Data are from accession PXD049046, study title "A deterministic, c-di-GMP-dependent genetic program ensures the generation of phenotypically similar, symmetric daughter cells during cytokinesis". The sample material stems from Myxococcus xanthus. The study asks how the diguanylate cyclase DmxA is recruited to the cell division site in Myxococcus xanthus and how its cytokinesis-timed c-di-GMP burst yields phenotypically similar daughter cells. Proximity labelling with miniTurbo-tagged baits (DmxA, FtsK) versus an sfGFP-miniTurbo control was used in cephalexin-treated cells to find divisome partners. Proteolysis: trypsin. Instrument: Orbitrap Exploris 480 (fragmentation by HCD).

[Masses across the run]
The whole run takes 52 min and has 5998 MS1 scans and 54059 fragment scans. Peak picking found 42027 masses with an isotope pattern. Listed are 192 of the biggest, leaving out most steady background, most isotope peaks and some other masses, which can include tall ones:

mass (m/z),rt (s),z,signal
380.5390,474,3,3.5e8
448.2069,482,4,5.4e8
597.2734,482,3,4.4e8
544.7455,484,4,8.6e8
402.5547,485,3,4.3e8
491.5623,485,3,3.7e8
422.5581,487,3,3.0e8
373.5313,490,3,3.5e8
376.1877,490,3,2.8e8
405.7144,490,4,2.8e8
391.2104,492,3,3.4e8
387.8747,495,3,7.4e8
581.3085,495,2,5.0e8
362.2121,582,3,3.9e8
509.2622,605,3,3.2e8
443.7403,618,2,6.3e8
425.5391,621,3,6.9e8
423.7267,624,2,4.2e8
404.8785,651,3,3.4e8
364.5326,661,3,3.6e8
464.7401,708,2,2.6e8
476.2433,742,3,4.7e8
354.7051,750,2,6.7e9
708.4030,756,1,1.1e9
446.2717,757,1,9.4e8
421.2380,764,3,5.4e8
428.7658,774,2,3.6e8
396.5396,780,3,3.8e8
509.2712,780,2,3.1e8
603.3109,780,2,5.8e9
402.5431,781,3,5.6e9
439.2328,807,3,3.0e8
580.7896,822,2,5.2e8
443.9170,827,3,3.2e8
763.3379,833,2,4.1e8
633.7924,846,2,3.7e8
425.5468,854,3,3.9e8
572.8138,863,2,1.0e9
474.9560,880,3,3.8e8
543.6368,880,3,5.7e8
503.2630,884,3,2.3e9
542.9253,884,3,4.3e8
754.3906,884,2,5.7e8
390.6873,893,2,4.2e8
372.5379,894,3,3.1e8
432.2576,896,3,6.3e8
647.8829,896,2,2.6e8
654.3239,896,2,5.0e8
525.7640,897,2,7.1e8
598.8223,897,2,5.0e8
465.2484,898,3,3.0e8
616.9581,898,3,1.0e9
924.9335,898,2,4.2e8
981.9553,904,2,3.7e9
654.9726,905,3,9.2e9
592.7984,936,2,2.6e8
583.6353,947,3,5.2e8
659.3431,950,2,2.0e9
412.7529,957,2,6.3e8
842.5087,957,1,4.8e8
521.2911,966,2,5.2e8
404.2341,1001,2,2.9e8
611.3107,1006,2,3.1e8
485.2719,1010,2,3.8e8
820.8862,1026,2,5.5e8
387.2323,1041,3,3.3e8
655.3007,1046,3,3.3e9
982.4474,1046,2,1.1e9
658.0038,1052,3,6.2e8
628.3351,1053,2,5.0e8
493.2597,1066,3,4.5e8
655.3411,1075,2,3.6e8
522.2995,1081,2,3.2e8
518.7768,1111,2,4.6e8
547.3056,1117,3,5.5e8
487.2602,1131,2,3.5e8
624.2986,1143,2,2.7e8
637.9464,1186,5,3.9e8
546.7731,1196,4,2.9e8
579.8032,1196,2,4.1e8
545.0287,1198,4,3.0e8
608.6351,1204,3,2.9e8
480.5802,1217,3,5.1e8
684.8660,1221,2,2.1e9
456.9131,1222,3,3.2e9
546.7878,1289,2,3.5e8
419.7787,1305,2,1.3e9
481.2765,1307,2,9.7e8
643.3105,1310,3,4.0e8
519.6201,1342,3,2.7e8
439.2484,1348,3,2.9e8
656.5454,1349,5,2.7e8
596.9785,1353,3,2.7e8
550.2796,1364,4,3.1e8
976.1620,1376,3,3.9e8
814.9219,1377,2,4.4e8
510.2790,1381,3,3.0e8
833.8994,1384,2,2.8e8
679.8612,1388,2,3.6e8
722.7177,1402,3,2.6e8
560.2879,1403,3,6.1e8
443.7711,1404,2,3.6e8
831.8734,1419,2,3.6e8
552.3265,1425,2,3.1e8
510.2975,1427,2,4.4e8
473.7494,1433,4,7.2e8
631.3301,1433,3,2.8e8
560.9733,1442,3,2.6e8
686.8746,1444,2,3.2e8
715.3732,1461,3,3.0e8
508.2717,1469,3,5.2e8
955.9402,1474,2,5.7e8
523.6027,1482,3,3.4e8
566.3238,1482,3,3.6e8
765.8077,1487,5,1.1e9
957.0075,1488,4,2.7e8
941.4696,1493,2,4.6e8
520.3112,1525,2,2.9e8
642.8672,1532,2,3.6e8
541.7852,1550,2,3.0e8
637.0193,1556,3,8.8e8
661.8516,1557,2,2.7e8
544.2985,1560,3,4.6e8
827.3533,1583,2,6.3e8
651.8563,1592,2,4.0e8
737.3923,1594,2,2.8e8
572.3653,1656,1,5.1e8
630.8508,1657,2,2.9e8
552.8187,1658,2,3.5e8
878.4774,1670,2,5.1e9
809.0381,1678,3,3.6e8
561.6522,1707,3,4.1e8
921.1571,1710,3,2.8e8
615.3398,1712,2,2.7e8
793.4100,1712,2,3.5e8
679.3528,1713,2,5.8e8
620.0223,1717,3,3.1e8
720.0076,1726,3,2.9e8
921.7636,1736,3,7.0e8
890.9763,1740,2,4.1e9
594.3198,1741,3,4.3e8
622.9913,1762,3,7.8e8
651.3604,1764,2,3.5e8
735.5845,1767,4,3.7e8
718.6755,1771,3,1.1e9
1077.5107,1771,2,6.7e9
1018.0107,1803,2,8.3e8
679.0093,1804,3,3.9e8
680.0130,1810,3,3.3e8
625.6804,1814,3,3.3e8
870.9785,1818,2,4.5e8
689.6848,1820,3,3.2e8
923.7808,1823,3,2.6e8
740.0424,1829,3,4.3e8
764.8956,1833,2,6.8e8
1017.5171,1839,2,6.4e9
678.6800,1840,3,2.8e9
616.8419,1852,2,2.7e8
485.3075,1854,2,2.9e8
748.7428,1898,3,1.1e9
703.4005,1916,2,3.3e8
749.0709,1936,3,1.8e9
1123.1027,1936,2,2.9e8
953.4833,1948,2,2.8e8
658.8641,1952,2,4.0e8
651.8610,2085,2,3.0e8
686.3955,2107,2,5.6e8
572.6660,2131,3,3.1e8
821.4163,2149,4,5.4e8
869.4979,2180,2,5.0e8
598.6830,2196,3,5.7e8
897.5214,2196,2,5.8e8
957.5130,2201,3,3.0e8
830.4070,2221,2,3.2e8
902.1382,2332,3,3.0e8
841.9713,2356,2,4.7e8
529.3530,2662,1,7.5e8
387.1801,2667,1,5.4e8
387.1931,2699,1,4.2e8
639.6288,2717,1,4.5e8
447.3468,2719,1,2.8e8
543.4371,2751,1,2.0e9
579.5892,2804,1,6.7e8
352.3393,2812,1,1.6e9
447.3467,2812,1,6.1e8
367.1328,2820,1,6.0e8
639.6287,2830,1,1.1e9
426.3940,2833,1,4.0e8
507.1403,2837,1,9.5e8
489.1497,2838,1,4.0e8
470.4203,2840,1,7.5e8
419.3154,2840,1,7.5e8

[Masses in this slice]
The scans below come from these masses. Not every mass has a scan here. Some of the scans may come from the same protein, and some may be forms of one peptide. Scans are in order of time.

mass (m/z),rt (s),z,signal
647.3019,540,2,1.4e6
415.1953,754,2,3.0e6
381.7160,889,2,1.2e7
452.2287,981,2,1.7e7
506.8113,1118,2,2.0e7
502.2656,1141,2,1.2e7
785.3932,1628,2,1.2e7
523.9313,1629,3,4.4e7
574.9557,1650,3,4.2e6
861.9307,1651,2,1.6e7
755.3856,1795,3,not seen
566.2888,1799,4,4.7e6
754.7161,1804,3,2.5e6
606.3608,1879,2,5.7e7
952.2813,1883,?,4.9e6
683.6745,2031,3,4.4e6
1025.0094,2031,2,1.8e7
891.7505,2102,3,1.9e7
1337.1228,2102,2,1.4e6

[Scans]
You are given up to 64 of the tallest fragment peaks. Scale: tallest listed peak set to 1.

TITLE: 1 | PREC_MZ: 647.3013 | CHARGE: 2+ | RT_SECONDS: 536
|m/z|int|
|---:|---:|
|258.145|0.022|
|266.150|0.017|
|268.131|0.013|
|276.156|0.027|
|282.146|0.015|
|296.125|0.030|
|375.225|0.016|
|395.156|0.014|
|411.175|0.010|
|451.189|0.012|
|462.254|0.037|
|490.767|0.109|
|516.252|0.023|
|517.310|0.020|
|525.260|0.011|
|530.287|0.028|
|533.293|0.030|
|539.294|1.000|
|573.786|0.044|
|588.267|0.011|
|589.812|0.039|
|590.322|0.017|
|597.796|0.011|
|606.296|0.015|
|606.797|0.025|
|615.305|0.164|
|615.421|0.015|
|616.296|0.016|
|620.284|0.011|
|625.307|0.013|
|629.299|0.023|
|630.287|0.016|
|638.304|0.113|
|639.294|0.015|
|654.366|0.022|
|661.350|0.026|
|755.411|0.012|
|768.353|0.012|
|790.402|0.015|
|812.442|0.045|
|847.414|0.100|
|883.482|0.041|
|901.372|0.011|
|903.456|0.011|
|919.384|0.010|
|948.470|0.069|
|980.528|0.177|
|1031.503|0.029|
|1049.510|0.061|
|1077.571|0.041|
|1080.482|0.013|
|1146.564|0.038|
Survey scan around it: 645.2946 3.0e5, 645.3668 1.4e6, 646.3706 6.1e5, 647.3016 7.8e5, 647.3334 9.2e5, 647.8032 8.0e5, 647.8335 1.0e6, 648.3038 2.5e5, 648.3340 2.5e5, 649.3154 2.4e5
Hits:
* M[Oxidation]PTTGEQASVEK, confident
Protein: Peptidase, M16 (Pitrilysin) family (MXAN_1141, Q1DD72)
Matched peaks: y2 at 276.16 | y3 at 375.23 | y4 at 462.25 | y5 at 533.29 | y6 at 661.35 | y7 at 790.40 | y8 at 847.41 | y9 at 948.47 | y10 at 1049.51 | y10^2+ at 525.26 | y11 at 1146.56 | y11^2+ at 573.79 | b9 at 919.38 | y2-H2O at 258.15 | y10-H2O at 1031.50 | y10-H2O^2+ at 516.25 | b3-CH4SO at 282.15 | b8-CH4SO at 768.35 | b9-H2O at 901.37 | precursor-CH4SO^2+ at 615.31 | precursor-H2O^2+ at 638.30
Probably co-isolated: DTPPAGTHATAVR, charge 2, m/z 647.33; its peaks: y5 at 517.31 | y6 at 654.37 | y7 at 755.41 | y8 at 812.44 | y10 at 980.53

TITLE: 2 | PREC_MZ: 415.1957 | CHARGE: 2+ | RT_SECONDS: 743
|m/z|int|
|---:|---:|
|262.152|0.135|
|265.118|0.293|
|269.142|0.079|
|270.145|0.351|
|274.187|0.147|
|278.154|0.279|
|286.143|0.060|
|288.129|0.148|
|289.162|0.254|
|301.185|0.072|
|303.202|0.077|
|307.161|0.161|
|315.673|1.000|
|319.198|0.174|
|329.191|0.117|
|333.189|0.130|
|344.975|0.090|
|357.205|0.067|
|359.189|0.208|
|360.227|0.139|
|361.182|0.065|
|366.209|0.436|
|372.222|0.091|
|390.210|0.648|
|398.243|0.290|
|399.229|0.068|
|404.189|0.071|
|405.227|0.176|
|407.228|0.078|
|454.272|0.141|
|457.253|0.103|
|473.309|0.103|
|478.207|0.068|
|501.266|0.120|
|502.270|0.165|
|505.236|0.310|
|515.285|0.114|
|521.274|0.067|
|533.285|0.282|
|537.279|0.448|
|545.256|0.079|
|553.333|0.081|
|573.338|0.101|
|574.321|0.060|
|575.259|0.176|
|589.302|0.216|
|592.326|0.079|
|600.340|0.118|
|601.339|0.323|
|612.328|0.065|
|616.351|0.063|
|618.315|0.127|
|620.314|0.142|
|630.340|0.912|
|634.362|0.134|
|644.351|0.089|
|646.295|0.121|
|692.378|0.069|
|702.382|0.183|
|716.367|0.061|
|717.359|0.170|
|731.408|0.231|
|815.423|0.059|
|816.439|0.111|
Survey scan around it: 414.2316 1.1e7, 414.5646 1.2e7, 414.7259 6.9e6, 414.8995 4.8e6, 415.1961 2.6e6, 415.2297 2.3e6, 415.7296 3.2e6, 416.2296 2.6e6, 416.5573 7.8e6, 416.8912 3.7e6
Hits:
* EYFGASR, fairly confident
Protein: Peptidase, M16 (Pitrilysin) family (MXAN_1141, Q1DD72)
Matched peaks: y2 at 262.15 | y3 at 333.19 | y4 at 390.21 | y5 at 537.28 | y5^2+ at 269.14 | a2 at 265.12
Probably co-isolated: TAKEDVELGGVK, charge 3, m/z 415.89; its peaks: b3 at 301.19 | y3 at 303.20 | y4 at 360.23 | y5 at 473.31 | b5 at 545.26

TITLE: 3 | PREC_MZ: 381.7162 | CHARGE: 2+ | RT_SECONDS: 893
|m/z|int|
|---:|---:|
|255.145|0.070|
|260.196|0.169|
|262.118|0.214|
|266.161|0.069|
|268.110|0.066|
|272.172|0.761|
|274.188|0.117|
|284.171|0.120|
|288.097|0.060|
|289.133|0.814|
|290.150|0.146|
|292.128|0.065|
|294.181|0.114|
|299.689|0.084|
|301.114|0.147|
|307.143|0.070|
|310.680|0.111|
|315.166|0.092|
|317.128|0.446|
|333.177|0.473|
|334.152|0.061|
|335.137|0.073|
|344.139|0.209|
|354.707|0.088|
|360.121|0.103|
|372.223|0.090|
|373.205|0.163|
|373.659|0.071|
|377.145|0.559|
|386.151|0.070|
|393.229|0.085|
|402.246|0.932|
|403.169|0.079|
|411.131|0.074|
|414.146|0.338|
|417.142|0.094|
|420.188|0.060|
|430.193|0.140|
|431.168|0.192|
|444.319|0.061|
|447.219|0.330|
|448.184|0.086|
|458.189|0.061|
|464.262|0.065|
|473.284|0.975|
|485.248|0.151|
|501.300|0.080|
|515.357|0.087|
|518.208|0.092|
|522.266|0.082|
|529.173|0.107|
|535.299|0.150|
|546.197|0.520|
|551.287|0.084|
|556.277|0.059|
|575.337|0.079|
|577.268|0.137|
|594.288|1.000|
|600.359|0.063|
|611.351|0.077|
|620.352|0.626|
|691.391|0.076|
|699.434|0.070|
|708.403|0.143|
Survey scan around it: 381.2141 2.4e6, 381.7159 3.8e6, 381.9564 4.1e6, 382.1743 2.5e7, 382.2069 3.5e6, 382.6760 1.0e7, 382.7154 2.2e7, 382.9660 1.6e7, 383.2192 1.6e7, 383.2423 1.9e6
Hits:
* AAFAGGLR, fairly confident
Protein: Peptidase, M16 (Pitrilysin) family (MXAN_1141, Q1DD72)
Matched peaks: y4 at 402.25 | y5 at 473.28 | y6 at 620.35 | y6^2+ at 310.68 | y7 at 691.39 | b3 at 290.15 | precursor-NH3^2+ at 373.21

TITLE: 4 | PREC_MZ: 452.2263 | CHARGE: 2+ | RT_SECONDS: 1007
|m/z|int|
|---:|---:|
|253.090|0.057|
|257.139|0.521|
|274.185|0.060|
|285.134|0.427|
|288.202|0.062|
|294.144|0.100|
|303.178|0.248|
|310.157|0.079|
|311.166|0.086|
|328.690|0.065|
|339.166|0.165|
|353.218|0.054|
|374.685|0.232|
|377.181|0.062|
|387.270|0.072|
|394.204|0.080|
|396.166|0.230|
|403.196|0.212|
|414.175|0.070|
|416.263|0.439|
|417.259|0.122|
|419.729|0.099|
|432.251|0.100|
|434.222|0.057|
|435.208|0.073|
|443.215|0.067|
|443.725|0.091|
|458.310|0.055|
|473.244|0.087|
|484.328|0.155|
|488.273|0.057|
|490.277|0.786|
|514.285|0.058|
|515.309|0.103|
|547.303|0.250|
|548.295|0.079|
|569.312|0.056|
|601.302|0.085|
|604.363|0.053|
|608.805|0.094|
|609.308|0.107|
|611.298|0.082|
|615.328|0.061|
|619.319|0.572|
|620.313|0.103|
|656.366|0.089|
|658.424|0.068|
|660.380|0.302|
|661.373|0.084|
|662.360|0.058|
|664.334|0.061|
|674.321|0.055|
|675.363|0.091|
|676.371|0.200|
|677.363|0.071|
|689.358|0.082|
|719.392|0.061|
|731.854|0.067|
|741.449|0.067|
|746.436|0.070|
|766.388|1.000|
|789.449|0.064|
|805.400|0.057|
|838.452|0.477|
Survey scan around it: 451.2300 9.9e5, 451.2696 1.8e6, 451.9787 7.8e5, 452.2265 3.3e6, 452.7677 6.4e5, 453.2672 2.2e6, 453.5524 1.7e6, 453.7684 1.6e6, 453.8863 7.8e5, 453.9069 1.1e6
Hits:
* HFEPAFR, fairly confident
Protein: Peptidase, M16 (Pitrilysin) family (MXAN_1141, Q1DD72)
Matched peaks: y4 at 490.28 | y5 at 619.32 | y6 at 766.39 | b2 at 285.13 | b3 at 414.18 | b3-H2O at 396.17 | a2 at 257.14

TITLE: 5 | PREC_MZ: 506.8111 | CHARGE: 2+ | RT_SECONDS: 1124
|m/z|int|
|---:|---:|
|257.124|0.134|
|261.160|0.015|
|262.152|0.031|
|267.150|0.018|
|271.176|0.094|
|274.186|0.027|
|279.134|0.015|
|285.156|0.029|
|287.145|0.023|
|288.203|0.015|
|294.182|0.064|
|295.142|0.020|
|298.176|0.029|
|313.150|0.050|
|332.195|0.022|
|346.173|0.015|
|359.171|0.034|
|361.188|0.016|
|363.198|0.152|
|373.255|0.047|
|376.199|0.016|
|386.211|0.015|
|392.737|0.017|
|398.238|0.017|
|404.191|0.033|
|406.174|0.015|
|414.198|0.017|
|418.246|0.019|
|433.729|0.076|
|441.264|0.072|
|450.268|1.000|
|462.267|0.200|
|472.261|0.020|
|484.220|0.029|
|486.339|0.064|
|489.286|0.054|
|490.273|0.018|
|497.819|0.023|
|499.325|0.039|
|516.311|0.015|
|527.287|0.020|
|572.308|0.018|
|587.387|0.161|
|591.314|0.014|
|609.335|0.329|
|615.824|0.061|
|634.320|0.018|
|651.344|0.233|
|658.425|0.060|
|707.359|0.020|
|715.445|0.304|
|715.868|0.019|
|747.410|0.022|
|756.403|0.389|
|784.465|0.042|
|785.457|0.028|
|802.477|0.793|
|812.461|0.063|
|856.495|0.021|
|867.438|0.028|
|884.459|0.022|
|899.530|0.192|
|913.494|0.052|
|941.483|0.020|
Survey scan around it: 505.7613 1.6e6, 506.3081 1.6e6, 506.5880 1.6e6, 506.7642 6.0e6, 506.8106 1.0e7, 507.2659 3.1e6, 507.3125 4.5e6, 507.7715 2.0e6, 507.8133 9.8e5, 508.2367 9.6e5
Hits:
* LPSGATIVVR, confident
Protein: Peptidase, M16 (Pitrilysin) family (MXAN_1141, Q1DD72)
Matched peaks: y2 at 274.19 | y3 at 373.26 | y4 at 486.34 | y5 at 587.39 | y6 at 658.43 | y7 at 715.45 | y8 at 802.48 | y9 at 899.53 | y9^2+ at 450.27 | b3 at 298.18 | b6 at 527.29 | y8-H2O at 784.47 | y8-NH3 at 785.46 | y8-H2O^2+ at 392.74 | y9-H2O^2+ at 441.26 | int(PSGA) at 313.15 | int(PSGAT) at 414.20
Probably co-isolated: AGQFFVTSR, charge 2, m/z 506.76; its peaks: b3 at 257.12 | y2 at 262.15 | y3 at 363.20 | b4 at 404.19 | y4 at 462.27 | y5 at 609.34 | y6 at 756.40 | y7 at 884.46 | y8 at 941.48

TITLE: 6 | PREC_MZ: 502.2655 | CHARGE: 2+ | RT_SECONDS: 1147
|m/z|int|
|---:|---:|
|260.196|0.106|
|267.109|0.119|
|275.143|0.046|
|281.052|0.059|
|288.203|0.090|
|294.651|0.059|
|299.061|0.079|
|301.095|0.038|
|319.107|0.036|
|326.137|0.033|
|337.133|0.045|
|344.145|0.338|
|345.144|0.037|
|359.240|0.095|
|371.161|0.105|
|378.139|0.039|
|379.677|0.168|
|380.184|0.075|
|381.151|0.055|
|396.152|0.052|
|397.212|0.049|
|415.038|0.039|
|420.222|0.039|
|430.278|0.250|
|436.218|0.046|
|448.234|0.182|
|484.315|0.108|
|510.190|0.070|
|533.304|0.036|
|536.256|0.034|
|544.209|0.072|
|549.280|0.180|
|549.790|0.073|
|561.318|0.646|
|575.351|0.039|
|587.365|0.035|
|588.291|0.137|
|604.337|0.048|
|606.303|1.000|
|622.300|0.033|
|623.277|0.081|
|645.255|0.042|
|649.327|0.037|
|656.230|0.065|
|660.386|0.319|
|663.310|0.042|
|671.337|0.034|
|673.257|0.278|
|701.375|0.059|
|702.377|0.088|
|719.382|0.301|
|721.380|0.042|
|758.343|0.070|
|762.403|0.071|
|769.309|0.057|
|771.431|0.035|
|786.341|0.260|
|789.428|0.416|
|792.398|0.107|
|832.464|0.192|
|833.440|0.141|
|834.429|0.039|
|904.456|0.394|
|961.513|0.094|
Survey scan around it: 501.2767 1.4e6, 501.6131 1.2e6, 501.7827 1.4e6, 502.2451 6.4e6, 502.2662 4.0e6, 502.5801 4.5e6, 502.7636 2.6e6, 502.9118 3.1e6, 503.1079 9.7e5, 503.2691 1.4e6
Hits:
* VDEVMALAR, confident
Protein: Peptidase, M16 (Pitrilysin) family (MXAN_1141, Q1DD72)
Matched peaks: y3 at 359.24 | y4 at 430.28 | y5 at 561.32 | y6 at 660.39 | y7 at 789.43 | y8 at 904.46 | b3 at 344.15 | b3-H2O at 326.14
Probably co-isolated: YNEHELIGTC[Carbamidomethyl]LR, charge 3, m/z 502.25; its peaks: y2 at 288.20 | y3 at 448.23 | y4 at 549.28 | y5 at 606.30 | b5 at 673.26 | y6 at 719.38 | b6 at 786.34 | y8 at 961.51

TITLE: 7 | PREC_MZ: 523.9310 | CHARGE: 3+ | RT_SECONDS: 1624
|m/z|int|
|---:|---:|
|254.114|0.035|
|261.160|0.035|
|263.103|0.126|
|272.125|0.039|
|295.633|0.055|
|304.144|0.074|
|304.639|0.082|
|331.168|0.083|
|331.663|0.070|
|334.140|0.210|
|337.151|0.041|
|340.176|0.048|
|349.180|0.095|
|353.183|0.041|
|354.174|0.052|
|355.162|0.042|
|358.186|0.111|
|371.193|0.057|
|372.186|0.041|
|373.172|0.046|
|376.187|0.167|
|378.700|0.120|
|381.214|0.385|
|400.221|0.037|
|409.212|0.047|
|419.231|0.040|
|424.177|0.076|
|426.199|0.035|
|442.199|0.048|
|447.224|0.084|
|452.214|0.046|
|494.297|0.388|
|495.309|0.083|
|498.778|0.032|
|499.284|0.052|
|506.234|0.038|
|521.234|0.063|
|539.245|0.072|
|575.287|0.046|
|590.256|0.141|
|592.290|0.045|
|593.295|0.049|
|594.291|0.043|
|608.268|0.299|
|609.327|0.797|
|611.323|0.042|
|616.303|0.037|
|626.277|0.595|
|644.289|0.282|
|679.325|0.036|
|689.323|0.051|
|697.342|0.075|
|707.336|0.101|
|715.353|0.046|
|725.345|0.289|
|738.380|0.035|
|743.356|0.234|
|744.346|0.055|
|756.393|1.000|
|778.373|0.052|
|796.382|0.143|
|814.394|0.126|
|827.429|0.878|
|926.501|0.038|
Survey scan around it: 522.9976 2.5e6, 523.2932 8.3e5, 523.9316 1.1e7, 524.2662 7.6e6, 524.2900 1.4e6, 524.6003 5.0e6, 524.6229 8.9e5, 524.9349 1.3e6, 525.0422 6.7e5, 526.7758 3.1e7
Hits:
* EDKPSSVAFDLFSK, confident
Protein: Peptidase, M16 (Pitrilysin) family (MXAN_1141, Q1DD72)
Matched peaks: y3 at 381.21 | y4 at 494.30 | y5 at 609.33 | y6 at 756.39 | y6^2+ at 378.70 | y7 at 827.43 | y8 at 926.50 | b3 at 373.17 | b6 at 644.29 | b7 at 743.36 | b7^2+ at 372.19 | b8 at 814.39 | y6-H2O at 738.38 | b3-H2O at 355.16 | b4-H2O at 452.21 | b5-H2O at 539.25 | b6-H2O at 626.28 | b7-H2O at 725.35 | b8-H2O at 796.38 | int(PSS-H2O) at 254.11 | int(LF) at 261.16 | int(FD) at 263.10 | int(PSS) at 272.13 | int(AFD) at 334.14 | int(PSSV) at 371.19 | int(FDL) at 376.19 | int(KPSS) at 400.22 | int(AFDL) at 447.22

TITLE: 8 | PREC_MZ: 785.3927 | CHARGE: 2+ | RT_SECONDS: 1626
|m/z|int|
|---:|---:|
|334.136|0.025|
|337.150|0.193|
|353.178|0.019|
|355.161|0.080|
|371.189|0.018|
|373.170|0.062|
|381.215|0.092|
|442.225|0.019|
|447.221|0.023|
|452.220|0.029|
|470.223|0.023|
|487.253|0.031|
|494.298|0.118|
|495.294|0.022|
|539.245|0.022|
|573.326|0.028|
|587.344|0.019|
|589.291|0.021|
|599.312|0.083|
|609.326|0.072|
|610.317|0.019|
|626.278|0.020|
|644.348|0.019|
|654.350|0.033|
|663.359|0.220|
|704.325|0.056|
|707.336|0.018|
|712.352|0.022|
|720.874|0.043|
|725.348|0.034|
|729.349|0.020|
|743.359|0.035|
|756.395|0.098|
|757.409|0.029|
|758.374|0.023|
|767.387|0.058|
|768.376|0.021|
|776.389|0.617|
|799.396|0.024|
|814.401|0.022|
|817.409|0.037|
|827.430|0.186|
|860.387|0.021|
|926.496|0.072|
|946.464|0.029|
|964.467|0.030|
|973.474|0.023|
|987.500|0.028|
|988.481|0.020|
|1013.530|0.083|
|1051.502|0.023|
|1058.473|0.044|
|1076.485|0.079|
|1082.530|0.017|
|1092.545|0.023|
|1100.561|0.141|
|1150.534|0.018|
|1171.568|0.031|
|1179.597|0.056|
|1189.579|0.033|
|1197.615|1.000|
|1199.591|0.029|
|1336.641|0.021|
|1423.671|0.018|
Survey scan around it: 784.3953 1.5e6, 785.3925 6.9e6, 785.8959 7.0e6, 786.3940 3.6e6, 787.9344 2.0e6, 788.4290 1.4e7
Same neutral mass as scan 7, in a different charge state and at about the same time. Recurring here: scan 7's b7, b8, y3, y4, y5, y6, y7 and y8.
Hits:
* EDKPSSVAFDLFSK, confident
Protein: Peptidase, M16 (Pitrilysin) family (MXAN_1141, Q1DD72)
Matched peaks: y3 at 381.22 | y4 at 494.30 | y5 at 609.33 | y6 at 756.40 | y7 at 827.43 | y8 at 926.50 | y9 at 1013.53 | y10 at 1100.56 | y11 at 1197.62 | y11^2+ at 599.31 | y12^2+ at 663.36 | y13^2+ at 720.87 | b3 at 373.17 | b4 at 470.22 | b7 at 743.36 | b8 at 814.40 | b10 at 1076.49 | b11 at 1189.58 | b12 at 1336.64 | b13 at 1423.67 | b13^2+ at 712.35 | y11-H2O at 1179.60 | y12-H2O^2+ at 654.35 | b3-H2O at 355.16 | b4-H2O at 452.22 | b5-H2O at 539.25 | b6-H2O at 626.28 | b7-H2O at 725.35 | b10-H2O at 1058.47 | b11-H2O at 1171.57 | precursor-H2O^2+ at 776.39 | int(AFDL) at 447.22

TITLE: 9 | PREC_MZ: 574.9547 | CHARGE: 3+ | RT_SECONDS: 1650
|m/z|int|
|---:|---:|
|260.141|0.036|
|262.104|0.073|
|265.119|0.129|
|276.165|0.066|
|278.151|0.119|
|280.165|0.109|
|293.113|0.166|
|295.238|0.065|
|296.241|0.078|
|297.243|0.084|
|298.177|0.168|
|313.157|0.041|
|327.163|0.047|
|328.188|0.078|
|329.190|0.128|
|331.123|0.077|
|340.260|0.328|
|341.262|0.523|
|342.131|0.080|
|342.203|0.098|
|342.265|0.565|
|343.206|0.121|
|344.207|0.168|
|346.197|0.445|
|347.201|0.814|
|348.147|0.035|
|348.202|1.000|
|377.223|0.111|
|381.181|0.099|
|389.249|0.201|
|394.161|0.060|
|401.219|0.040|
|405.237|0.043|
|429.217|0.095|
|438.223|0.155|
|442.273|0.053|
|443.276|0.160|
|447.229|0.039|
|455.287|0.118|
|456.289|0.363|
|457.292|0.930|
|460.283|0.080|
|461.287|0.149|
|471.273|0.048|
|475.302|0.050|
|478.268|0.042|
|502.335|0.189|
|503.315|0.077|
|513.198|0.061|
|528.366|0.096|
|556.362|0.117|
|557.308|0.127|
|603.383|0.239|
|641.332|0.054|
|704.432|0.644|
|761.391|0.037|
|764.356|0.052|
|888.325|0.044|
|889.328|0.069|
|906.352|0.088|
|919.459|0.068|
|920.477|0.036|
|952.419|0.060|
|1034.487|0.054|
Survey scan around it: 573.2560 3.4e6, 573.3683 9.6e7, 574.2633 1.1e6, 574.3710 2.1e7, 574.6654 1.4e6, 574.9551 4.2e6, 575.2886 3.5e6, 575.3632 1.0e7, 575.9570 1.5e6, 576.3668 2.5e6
Hits:
* YETPEDNGITTLLTR, confident
Protein: Peptidase, M16 (Pitrilysin) family (MXAN_1141, Q1DD72)
Matched peaks: y2 at 276.17 | y3 at 389.25 | y4 at 502.34 | y5 at 603.38 | y6 at 704.43 | b2 at 293.11 | b3 at 394.16 | b8 at 906.35 | y6-NH3^2+ at 344.21 | b8-NH3 at 889.33 | a2 at 265.12

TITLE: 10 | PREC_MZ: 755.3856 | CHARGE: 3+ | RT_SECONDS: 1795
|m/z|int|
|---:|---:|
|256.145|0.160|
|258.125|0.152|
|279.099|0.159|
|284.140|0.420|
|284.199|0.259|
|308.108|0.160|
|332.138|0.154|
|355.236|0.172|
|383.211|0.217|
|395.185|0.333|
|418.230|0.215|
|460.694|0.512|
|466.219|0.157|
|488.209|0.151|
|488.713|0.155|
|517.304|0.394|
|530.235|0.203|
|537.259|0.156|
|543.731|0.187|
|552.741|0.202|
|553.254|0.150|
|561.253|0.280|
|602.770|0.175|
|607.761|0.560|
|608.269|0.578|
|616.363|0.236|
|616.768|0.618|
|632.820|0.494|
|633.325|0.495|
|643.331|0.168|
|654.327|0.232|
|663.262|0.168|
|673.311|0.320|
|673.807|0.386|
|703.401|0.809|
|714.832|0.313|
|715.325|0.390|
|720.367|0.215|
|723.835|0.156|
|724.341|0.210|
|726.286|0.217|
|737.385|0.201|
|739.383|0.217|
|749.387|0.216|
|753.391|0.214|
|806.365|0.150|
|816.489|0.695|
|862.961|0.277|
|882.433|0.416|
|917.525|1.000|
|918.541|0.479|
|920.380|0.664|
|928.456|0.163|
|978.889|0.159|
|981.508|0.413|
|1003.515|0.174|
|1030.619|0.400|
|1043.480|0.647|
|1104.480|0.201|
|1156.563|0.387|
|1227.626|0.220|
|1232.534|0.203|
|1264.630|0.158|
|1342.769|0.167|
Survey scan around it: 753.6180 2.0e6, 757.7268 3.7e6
Hits:
* AWHAAHMDPSQLTLSVVGDVK selected as M+2, confident
Protein: Peptidase, M16 (Pitrilysin) family (MXAN_1141, Q1DD72)
Matched peaks: y4 at 418.23 | y5 at 517.30 | y6 at 616.36 | y7 at 703.40 | y8 at 816.49 | y9 at 917.53 | y10 at 1030.62 | y13 at 1342.77 | b2 at 258.13 | b3 at 395.19 | b4 at 466.22 | b5 at 537.26 | b8 at 920.38 | b8^2+ at 460.69 | b10 at 1104.48 | b10^2+ at 552.74 | b11 at 1232.53 | b11^2+ at 616.77 | b12^2+ at 673.31 | b13^2+ at 723.84 | b10-H2O^2+ at 543.73 | b11-H2O^2+ at 607.76 | b13-H2O^2+ at 714.83 | b13-NH3^2+ at 715.33 | b11-H2O^2+ isotope at 608.27 | b12^2+ isotope at 673.81 | b13^2+ isotope at 724.34

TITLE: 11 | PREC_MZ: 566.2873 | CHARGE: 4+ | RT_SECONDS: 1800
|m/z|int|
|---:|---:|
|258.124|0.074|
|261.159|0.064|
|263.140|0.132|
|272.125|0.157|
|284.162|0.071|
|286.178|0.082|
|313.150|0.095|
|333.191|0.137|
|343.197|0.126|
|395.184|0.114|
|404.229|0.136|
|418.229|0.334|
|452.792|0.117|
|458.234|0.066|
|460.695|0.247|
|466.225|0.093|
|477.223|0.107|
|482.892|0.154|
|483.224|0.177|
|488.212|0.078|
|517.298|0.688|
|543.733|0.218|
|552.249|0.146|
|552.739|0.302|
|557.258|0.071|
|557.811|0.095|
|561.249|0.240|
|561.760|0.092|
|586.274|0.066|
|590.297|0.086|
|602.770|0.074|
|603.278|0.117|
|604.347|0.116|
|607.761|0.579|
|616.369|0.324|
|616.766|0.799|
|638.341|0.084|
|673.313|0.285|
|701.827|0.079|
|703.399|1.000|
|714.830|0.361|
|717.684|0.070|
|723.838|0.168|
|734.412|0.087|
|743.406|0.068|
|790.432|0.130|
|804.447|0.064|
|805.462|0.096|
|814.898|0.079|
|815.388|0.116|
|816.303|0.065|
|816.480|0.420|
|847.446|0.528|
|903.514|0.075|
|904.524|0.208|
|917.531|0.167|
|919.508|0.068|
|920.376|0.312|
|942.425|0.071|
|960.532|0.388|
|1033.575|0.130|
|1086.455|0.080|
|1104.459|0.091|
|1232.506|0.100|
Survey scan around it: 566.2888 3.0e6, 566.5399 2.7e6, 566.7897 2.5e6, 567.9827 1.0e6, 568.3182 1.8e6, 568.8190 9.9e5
Hits:
* AWHAAHMDPSQLTLSVVGDVK, confident
Protein: Peptidase, M16 (Pitrilysin) family (MXAN_1141, Q1DD72)
Matched peaks: y4 at 418.23 | y5 at 517.30 | y6 at 616.37 | y7 at 703.40 | y8 at 816.48 | y9 at 917.53 | b2 at 258.12 | b3 at 395.18 | b4 at 466.23 | b8 at 920.38 | b8^2+ at 460.70 | b10 at 1104.46 | b10^2+ at 552.74 | b11 at 1232.51 | b11^2+ at 616.77 | b12^2+ at 673.31 | b13^2+ at 723.84 | b13^3+ at 482.89 | y3-H2O at 343.20 | b10-H2O at 1086.46 | b10-H2O^2+ at 543.73 | b11-H2O^2+ at 607.76 | b13-H2O^2+ at 714.83 | b15-H2O^2+ at 814.90 | b15-NH3^2+ at 815.39 | int(VGD) at 272.13 | int(SVV) at 286.18 | int(PSQ) at 313.15 | b13^3+ isotope at 483.22

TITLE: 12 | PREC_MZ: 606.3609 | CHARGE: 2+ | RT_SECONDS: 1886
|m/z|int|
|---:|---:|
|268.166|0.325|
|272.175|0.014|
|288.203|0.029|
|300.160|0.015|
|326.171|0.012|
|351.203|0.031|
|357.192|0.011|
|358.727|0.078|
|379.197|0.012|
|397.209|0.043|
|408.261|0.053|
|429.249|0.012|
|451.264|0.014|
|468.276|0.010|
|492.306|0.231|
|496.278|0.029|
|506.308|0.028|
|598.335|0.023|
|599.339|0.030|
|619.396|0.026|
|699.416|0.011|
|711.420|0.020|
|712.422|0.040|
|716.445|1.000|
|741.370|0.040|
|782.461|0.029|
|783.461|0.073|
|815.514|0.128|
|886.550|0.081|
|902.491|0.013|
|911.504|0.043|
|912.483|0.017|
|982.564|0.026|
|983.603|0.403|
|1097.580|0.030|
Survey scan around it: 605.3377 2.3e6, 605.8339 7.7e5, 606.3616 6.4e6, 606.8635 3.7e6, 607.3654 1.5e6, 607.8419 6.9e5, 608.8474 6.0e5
Hits:
* VEPAVPLFAIR, confident
Protein: Peptidase, M16 (Pitrilysin) family (MXAN_1141, Q1DD72)
Matched peaks: y2 at 288.20 | y4 at 506.31 | y5 at 619.40 | y6 at 716.45 | y6^2+ at 358.73 | y7 at 815.51 | y7^2+ at 408.26 | y8 at 886.55 | y9 at 983.60 | y9^2+ at 492.31 | b3 at 326.17 | b4 at 397.21 | b5 at 496.28 | y6-NH3 at 699.42 | b4-H2O at 379.20 | int(PAV) at 268.17 | int(PLFA) at 429.25
Probably co-isolated: LDAQALFYLR, charge 2, m/z 605.34; its peaks: y3 at 451.26 | y4 at 598.34 | y5 at 711.42 | y6 at 782.46

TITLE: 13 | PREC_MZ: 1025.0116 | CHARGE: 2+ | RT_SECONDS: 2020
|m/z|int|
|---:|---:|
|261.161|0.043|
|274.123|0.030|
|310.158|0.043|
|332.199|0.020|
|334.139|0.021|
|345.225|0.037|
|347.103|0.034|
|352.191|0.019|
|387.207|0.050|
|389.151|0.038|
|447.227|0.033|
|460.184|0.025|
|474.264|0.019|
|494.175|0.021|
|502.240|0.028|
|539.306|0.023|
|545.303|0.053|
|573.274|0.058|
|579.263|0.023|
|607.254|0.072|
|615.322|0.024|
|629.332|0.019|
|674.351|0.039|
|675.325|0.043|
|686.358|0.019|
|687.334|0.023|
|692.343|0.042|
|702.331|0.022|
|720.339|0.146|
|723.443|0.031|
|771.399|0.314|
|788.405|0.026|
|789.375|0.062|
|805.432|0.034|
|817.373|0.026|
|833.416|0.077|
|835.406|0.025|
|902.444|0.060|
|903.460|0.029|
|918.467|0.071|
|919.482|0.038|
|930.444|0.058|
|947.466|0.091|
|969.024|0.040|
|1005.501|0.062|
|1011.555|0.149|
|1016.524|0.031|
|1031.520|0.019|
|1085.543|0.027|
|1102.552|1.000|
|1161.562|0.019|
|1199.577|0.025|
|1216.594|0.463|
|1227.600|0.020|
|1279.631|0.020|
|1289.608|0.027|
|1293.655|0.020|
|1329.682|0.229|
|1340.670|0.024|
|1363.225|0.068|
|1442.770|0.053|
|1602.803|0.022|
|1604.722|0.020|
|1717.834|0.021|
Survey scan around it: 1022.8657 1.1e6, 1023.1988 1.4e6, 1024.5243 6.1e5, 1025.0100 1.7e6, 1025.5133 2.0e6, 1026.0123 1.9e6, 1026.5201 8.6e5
Hits:
* LFADC[Carbamidomethyl]LLNPSFPEAEVAR, confident
Protein: Peptidase, M16 (Pitrilysin) family (MXAN_1141, Q1DD72)
Matched peaks: y3 at 345.23 | y4 at 474.26 | y5 at 545.30 | y6 at 674.35 | y7 at 771.40 | y8 at 918.47 | y9 at 1005.50 | y10 at 1102.55 | y11 at 1216.59 | y12 at 1329.68 | y13 at 1442.77 | y14 at 1602.80 | y15 at 1717.83 | b2 at 261.16 | b3 at 332.20 | b4 at 447.23 | b5 at 607.25 | b6 at 720.34 | b7 at 833.42 | b8 at 947.47 | y11-NH3 at 1199.58 | b6-H2O at 702.33 | b8-NH3 at 930.44 | a5 at 579.26 | a6 at 692.34 | a7 at 805.43 | int(C[Carbamidomethyl]L) at 274.12 | int(FAD) at 334.14 | int(ADC[Carbamidomethyl]) at 347.10 | int(C[Carbamidomethyl]LL) at 387.21 | int(DC[Carbamidomethyl]L) at 389.15 | int(ADC[Carbamidomethyl]L) at 460.18 | int(FADC[Carbamidomethyl]) at 494.18

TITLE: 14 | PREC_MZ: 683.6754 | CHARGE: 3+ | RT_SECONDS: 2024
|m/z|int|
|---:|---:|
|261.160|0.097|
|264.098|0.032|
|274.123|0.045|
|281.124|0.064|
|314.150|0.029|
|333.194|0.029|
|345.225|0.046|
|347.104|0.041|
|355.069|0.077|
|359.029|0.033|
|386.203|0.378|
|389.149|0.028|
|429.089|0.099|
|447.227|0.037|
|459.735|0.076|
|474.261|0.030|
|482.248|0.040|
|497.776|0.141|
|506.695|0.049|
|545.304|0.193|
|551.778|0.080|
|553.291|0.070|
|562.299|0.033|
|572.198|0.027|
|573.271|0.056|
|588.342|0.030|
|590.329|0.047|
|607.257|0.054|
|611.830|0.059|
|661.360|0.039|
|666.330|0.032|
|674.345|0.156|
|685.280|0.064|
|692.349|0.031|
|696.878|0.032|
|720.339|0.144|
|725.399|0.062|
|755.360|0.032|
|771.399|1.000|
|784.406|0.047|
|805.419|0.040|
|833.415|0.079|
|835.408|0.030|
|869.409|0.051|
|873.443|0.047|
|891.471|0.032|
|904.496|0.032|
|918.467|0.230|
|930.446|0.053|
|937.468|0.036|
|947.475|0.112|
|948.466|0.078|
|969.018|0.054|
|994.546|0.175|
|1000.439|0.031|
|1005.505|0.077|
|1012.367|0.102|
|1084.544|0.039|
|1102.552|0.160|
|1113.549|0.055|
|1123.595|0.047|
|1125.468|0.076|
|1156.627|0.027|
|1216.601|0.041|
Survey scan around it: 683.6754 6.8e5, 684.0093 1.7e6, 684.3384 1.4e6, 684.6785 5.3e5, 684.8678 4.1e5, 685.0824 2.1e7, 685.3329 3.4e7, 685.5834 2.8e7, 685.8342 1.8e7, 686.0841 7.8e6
The same neutral mass as scan 13, at another charge and at about the same time. Shared peaks include that scan's y4, y5, y6, y7, y8, y9, y10 and y11.
Hits:
* LFADC[Carbamidomethyl]LLNPSFPEAEVAR, confident
Protein: Peptidase, M16 (Pitrilysin) family (MXAN_1141, Q1DD72)
Matched peaks: y3 at 345.23 | y4 at 474.26 | y5 at 545.30 | y6 at 674.35 | y7 at 771.40 | y7^2+ at 386.20 | y8 at 918.47 | y8^2+ at 459.74 | y9 at 1005.51 | y10 at 1102.55 | y10^2+ at 551.78 | y11 at 1216.60 | b2 at 261.16 | b4 at 447.23 | b5 at 607.26 | b6 at 720.34 | b7 at 833.42 | b8 at 947.48 | y10-H2O at 1084.54 | b8-NH3 at 930.45 | b10-H2O at 1113.55 | int(C[Carbamidomethyl]L) at 274.12 | int(ADC[Carbamidomethyl]) at 347.10 | int(DC[Carbamidomethyl]L) at 389.15

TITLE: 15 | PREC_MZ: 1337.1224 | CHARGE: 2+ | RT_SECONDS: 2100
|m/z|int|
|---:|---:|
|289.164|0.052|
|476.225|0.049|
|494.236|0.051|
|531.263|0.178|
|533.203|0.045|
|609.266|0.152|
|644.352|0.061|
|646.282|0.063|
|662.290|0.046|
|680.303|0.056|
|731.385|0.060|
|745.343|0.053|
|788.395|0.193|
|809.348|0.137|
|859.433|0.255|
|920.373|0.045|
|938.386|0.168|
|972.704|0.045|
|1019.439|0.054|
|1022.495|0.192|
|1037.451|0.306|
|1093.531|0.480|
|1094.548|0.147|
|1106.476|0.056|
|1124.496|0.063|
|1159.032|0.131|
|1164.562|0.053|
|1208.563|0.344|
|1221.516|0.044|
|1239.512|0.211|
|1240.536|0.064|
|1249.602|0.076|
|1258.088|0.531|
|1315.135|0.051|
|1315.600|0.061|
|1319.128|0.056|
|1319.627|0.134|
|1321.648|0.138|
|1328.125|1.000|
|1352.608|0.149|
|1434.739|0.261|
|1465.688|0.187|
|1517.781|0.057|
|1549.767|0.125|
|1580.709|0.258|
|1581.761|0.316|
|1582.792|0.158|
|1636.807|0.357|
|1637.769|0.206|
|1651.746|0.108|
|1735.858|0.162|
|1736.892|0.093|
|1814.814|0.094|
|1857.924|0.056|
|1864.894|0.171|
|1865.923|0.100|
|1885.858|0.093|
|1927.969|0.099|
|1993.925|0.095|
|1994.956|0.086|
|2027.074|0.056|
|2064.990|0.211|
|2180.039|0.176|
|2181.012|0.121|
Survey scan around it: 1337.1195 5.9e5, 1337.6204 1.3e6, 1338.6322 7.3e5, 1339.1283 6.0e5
Hits:
* GTPTHDAEEVSDLIDAYAGSLGGQGGR, confident
Protein: Peptidase, M16 (Pitrilysin) family (MXAN_1141, Q1DD72)
Matched peaks: y3 at 289.16 | y6 at 531.26 | y7 at 644.35 | y8 at 731.39 | y9 at 788.40 | y10 at 859.43 | y11 at 1022.50 | y12 at 1093.53 | y13 at 1208.56 | y14 at 1321.65 | y15 at 1434.74 | y16 at 1549.77 | y17 at 1636.81 | y18 at 1735.86 | y19 at 1864.89 | y20 at 1993.93 | y21 at 2064.99 | y22 at 2180.04 | y23^2+ at 1159.03 | y25^2+ at 1258.09 | b5 at 494.24 | b6 at 609.27 | b7 at 680.30 | b8 at 809.35 | b9 at 938.39 | b10 at 1037.45 | b11 at 1124.50 | b12 at 1239.51 | b13 at 1352.61 | b14 at 1465.69 | b15 at 1580.71 | b16 at 1651.75 | b17 at 1814.81 | b18 at 1885.86 | b5-H2O at 476.23 | b7-H2O at 662.29 | b9-H2O at 920.37 | b10-H2O at 1019.44 | b11-H2O at 1106.48 | b12-H2O at 1221.52 | precursor-H2O^2+ at 1328.13

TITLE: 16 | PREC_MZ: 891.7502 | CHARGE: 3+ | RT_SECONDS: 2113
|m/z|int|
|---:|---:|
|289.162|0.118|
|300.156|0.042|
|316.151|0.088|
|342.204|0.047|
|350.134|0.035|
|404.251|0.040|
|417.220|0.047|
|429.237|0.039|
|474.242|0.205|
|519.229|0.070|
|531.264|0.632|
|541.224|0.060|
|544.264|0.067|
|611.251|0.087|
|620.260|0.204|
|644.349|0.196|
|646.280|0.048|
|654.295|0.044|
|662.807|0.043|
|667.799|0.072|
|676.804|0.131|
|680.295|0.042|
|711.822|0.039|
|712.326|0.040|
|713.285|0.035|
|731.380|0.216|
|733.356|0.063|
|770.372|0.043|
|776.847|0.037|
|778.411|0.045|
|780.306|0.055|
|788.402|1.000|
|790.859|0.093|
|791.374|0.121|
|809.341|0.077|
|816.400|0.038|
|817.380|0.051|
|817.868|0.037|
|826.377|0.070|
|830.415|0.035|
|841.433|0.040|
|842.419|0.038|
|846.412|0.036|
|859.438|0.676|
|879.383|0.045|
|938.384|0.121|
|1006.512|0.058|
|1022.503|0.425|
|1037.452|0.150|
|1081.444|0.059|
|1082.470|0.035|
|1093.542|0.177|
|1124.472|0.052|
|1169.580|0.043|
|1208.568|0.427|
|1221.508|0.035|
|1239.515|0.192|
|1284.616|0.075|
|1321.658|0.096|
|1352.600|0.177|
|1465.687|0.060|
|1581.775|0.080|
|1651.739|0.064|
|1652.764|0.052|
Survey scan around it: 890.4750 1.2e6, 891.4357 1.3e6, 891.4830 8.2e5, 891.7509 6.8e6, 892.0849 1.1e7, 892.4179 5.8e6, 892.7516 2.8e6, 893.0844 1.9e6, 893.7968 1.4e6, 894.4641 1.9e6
The same neutral mass as scan 15, in a different charge state and at about the same time. Shared peaks include that scan's y7, y8, y9, y10, y11, y12, y13 and y14.
Hits:
* GTPTHDAEEVSDLIDAYAGSLGGQGGR, confident
Protein: Peptidase, M16 (Pitrilysin) family (MXAN_1141, Q1DD72)
Matched peaks: y3 at 289.16 | y4 at 417.22 | y5 at 474.24 | y6 at 531.26 | y7 at 644.35 | y8 at 731.38 | y9 at 788.40 | y10 at 859.44 | y11 at 1022.50 | y12 at 1093.54 | y13 at 1208.57 | y14 at 1321.66 | b7 at 680.30 | b8 at 809.34 | b9 at 938.38 | b10 at 1037.45 | b10^2+ at 519.23 | b12 at 1239.52 | b12^2+ at 620.26 | b13 at 1352.60 | b13^2+ at 676.80 | b14 at 1465.69 | b15^2+ at 790.86 | b16 at 1651.74 | b16^2+ at 826.38 | y10-H2O at 841.43 | y10-NH3 at 842.42 | b12-H2O at 1221.51 | b12-H2O^2+ at 611.25 | b13-H2O^2+ at 667.80 | int(TPT) at 300.16 | int(EVS) at 316.15 | int(DLI) at 342.20 | int(DAY) at 350.13 | int(SDLI) at 429.24

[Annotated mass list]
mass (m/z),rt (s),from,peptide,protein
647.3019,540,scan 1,M[Oxidation]PTTGEQASVEK,"Peptidase, M16 (Pitrilysin) family (Q1DD72)"
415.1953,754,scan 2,EYFGASR,"Peptidase, M16 (Pitrilysin) family (Q1DD72)"
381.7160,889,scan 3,AAFAGGLR,"Peptidase, M16 (Pitrilysin) family (Q1DD72)"
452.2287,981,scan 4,HFEPAFR,"Peptidase, M16 (Pitrilysin) family (Q1DD72)"
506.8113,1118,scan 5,LPSGATIVVR,"Peptidase, M16 (Pitrilysin) family (Q1DD72)"
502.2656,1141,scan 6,VDEVMALAR,"Peptidase, M16 (Pitrilysin) family (Q1DD72)"
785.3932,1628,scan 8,EDKPSSVAFDLFSK,"Peptidase, M16 (Pitrilysin) family (Q1DD72)"
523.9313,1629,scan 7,EDKPSSVAFDLFSK,"Peptidase, M16 (Pitrilysin) family (Q1DD72)"
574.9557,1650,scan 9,YETPEDNGITTLLTR,"Peptidase, M16 (Pitrilysin) family (Q1DD72)"
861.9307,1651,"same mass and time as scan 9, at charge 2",YETPEDNGITTLLTR,"Peptidase, M16 (Pitrilysin) family (Q1DD72)"
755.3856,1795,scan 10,AWHAAHMDPSQLTLSVVGDVK selected as M+2,"Peptidase, M16 (Pitrilysin) family (Q1DD72)"
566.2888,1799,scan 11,AWHAAHMDPSQLTLSVVGDVK,"Peptidase, M16 (Pitrilysin) family (Q1DD72)"
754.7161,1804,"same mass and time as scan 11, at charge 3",AWHAAHMDPSQLTLSVVGDVK,"Peptidase, M16 (Pitrilysin) family (Q1DD72)"
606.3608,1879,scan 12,VEPAVPLFAIR,"Peptidase, M16 (Pitrilysin) family (Q1DD72)"
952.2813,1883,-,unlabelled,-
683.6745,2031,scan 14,LFADC[Carbamidomethyl]LLNPSFPEAEVAR,"Peptidase, M16 (Pitrilysin) family (Q1DD72)"
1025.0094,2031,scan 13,LFADC[Carbamidomethyl]LLNPSFPEAEVAR,"Peptidase, M16 (Pitrilysin) family (Q1DD72)"
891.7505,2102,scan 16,GTPTHDAEEVSDLIDAYAGSLGGQGGR,"Peptidase, M16 (Pitrilysin) family (Q1DD72)"
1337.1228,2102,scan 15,GTPTHDAEEVSDLIDAYAGSLGGQGGR,"Peptidase, M16 (Pitrilysin) family (Q1DD72)"

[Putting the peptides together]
- Scans 1, 2, 3, 4, 5, 6, 7, 8, 9, 10, 11, 12, 13, 14, 15 and 16: 12 peptides of Peptidase, M16 (Pitrilysin) family (MXAN_1141, Q1DD72). These scans cover residues 534-577, 582-608, 621-645, 658-671, 681-692 and 700-736 of its 934 residues.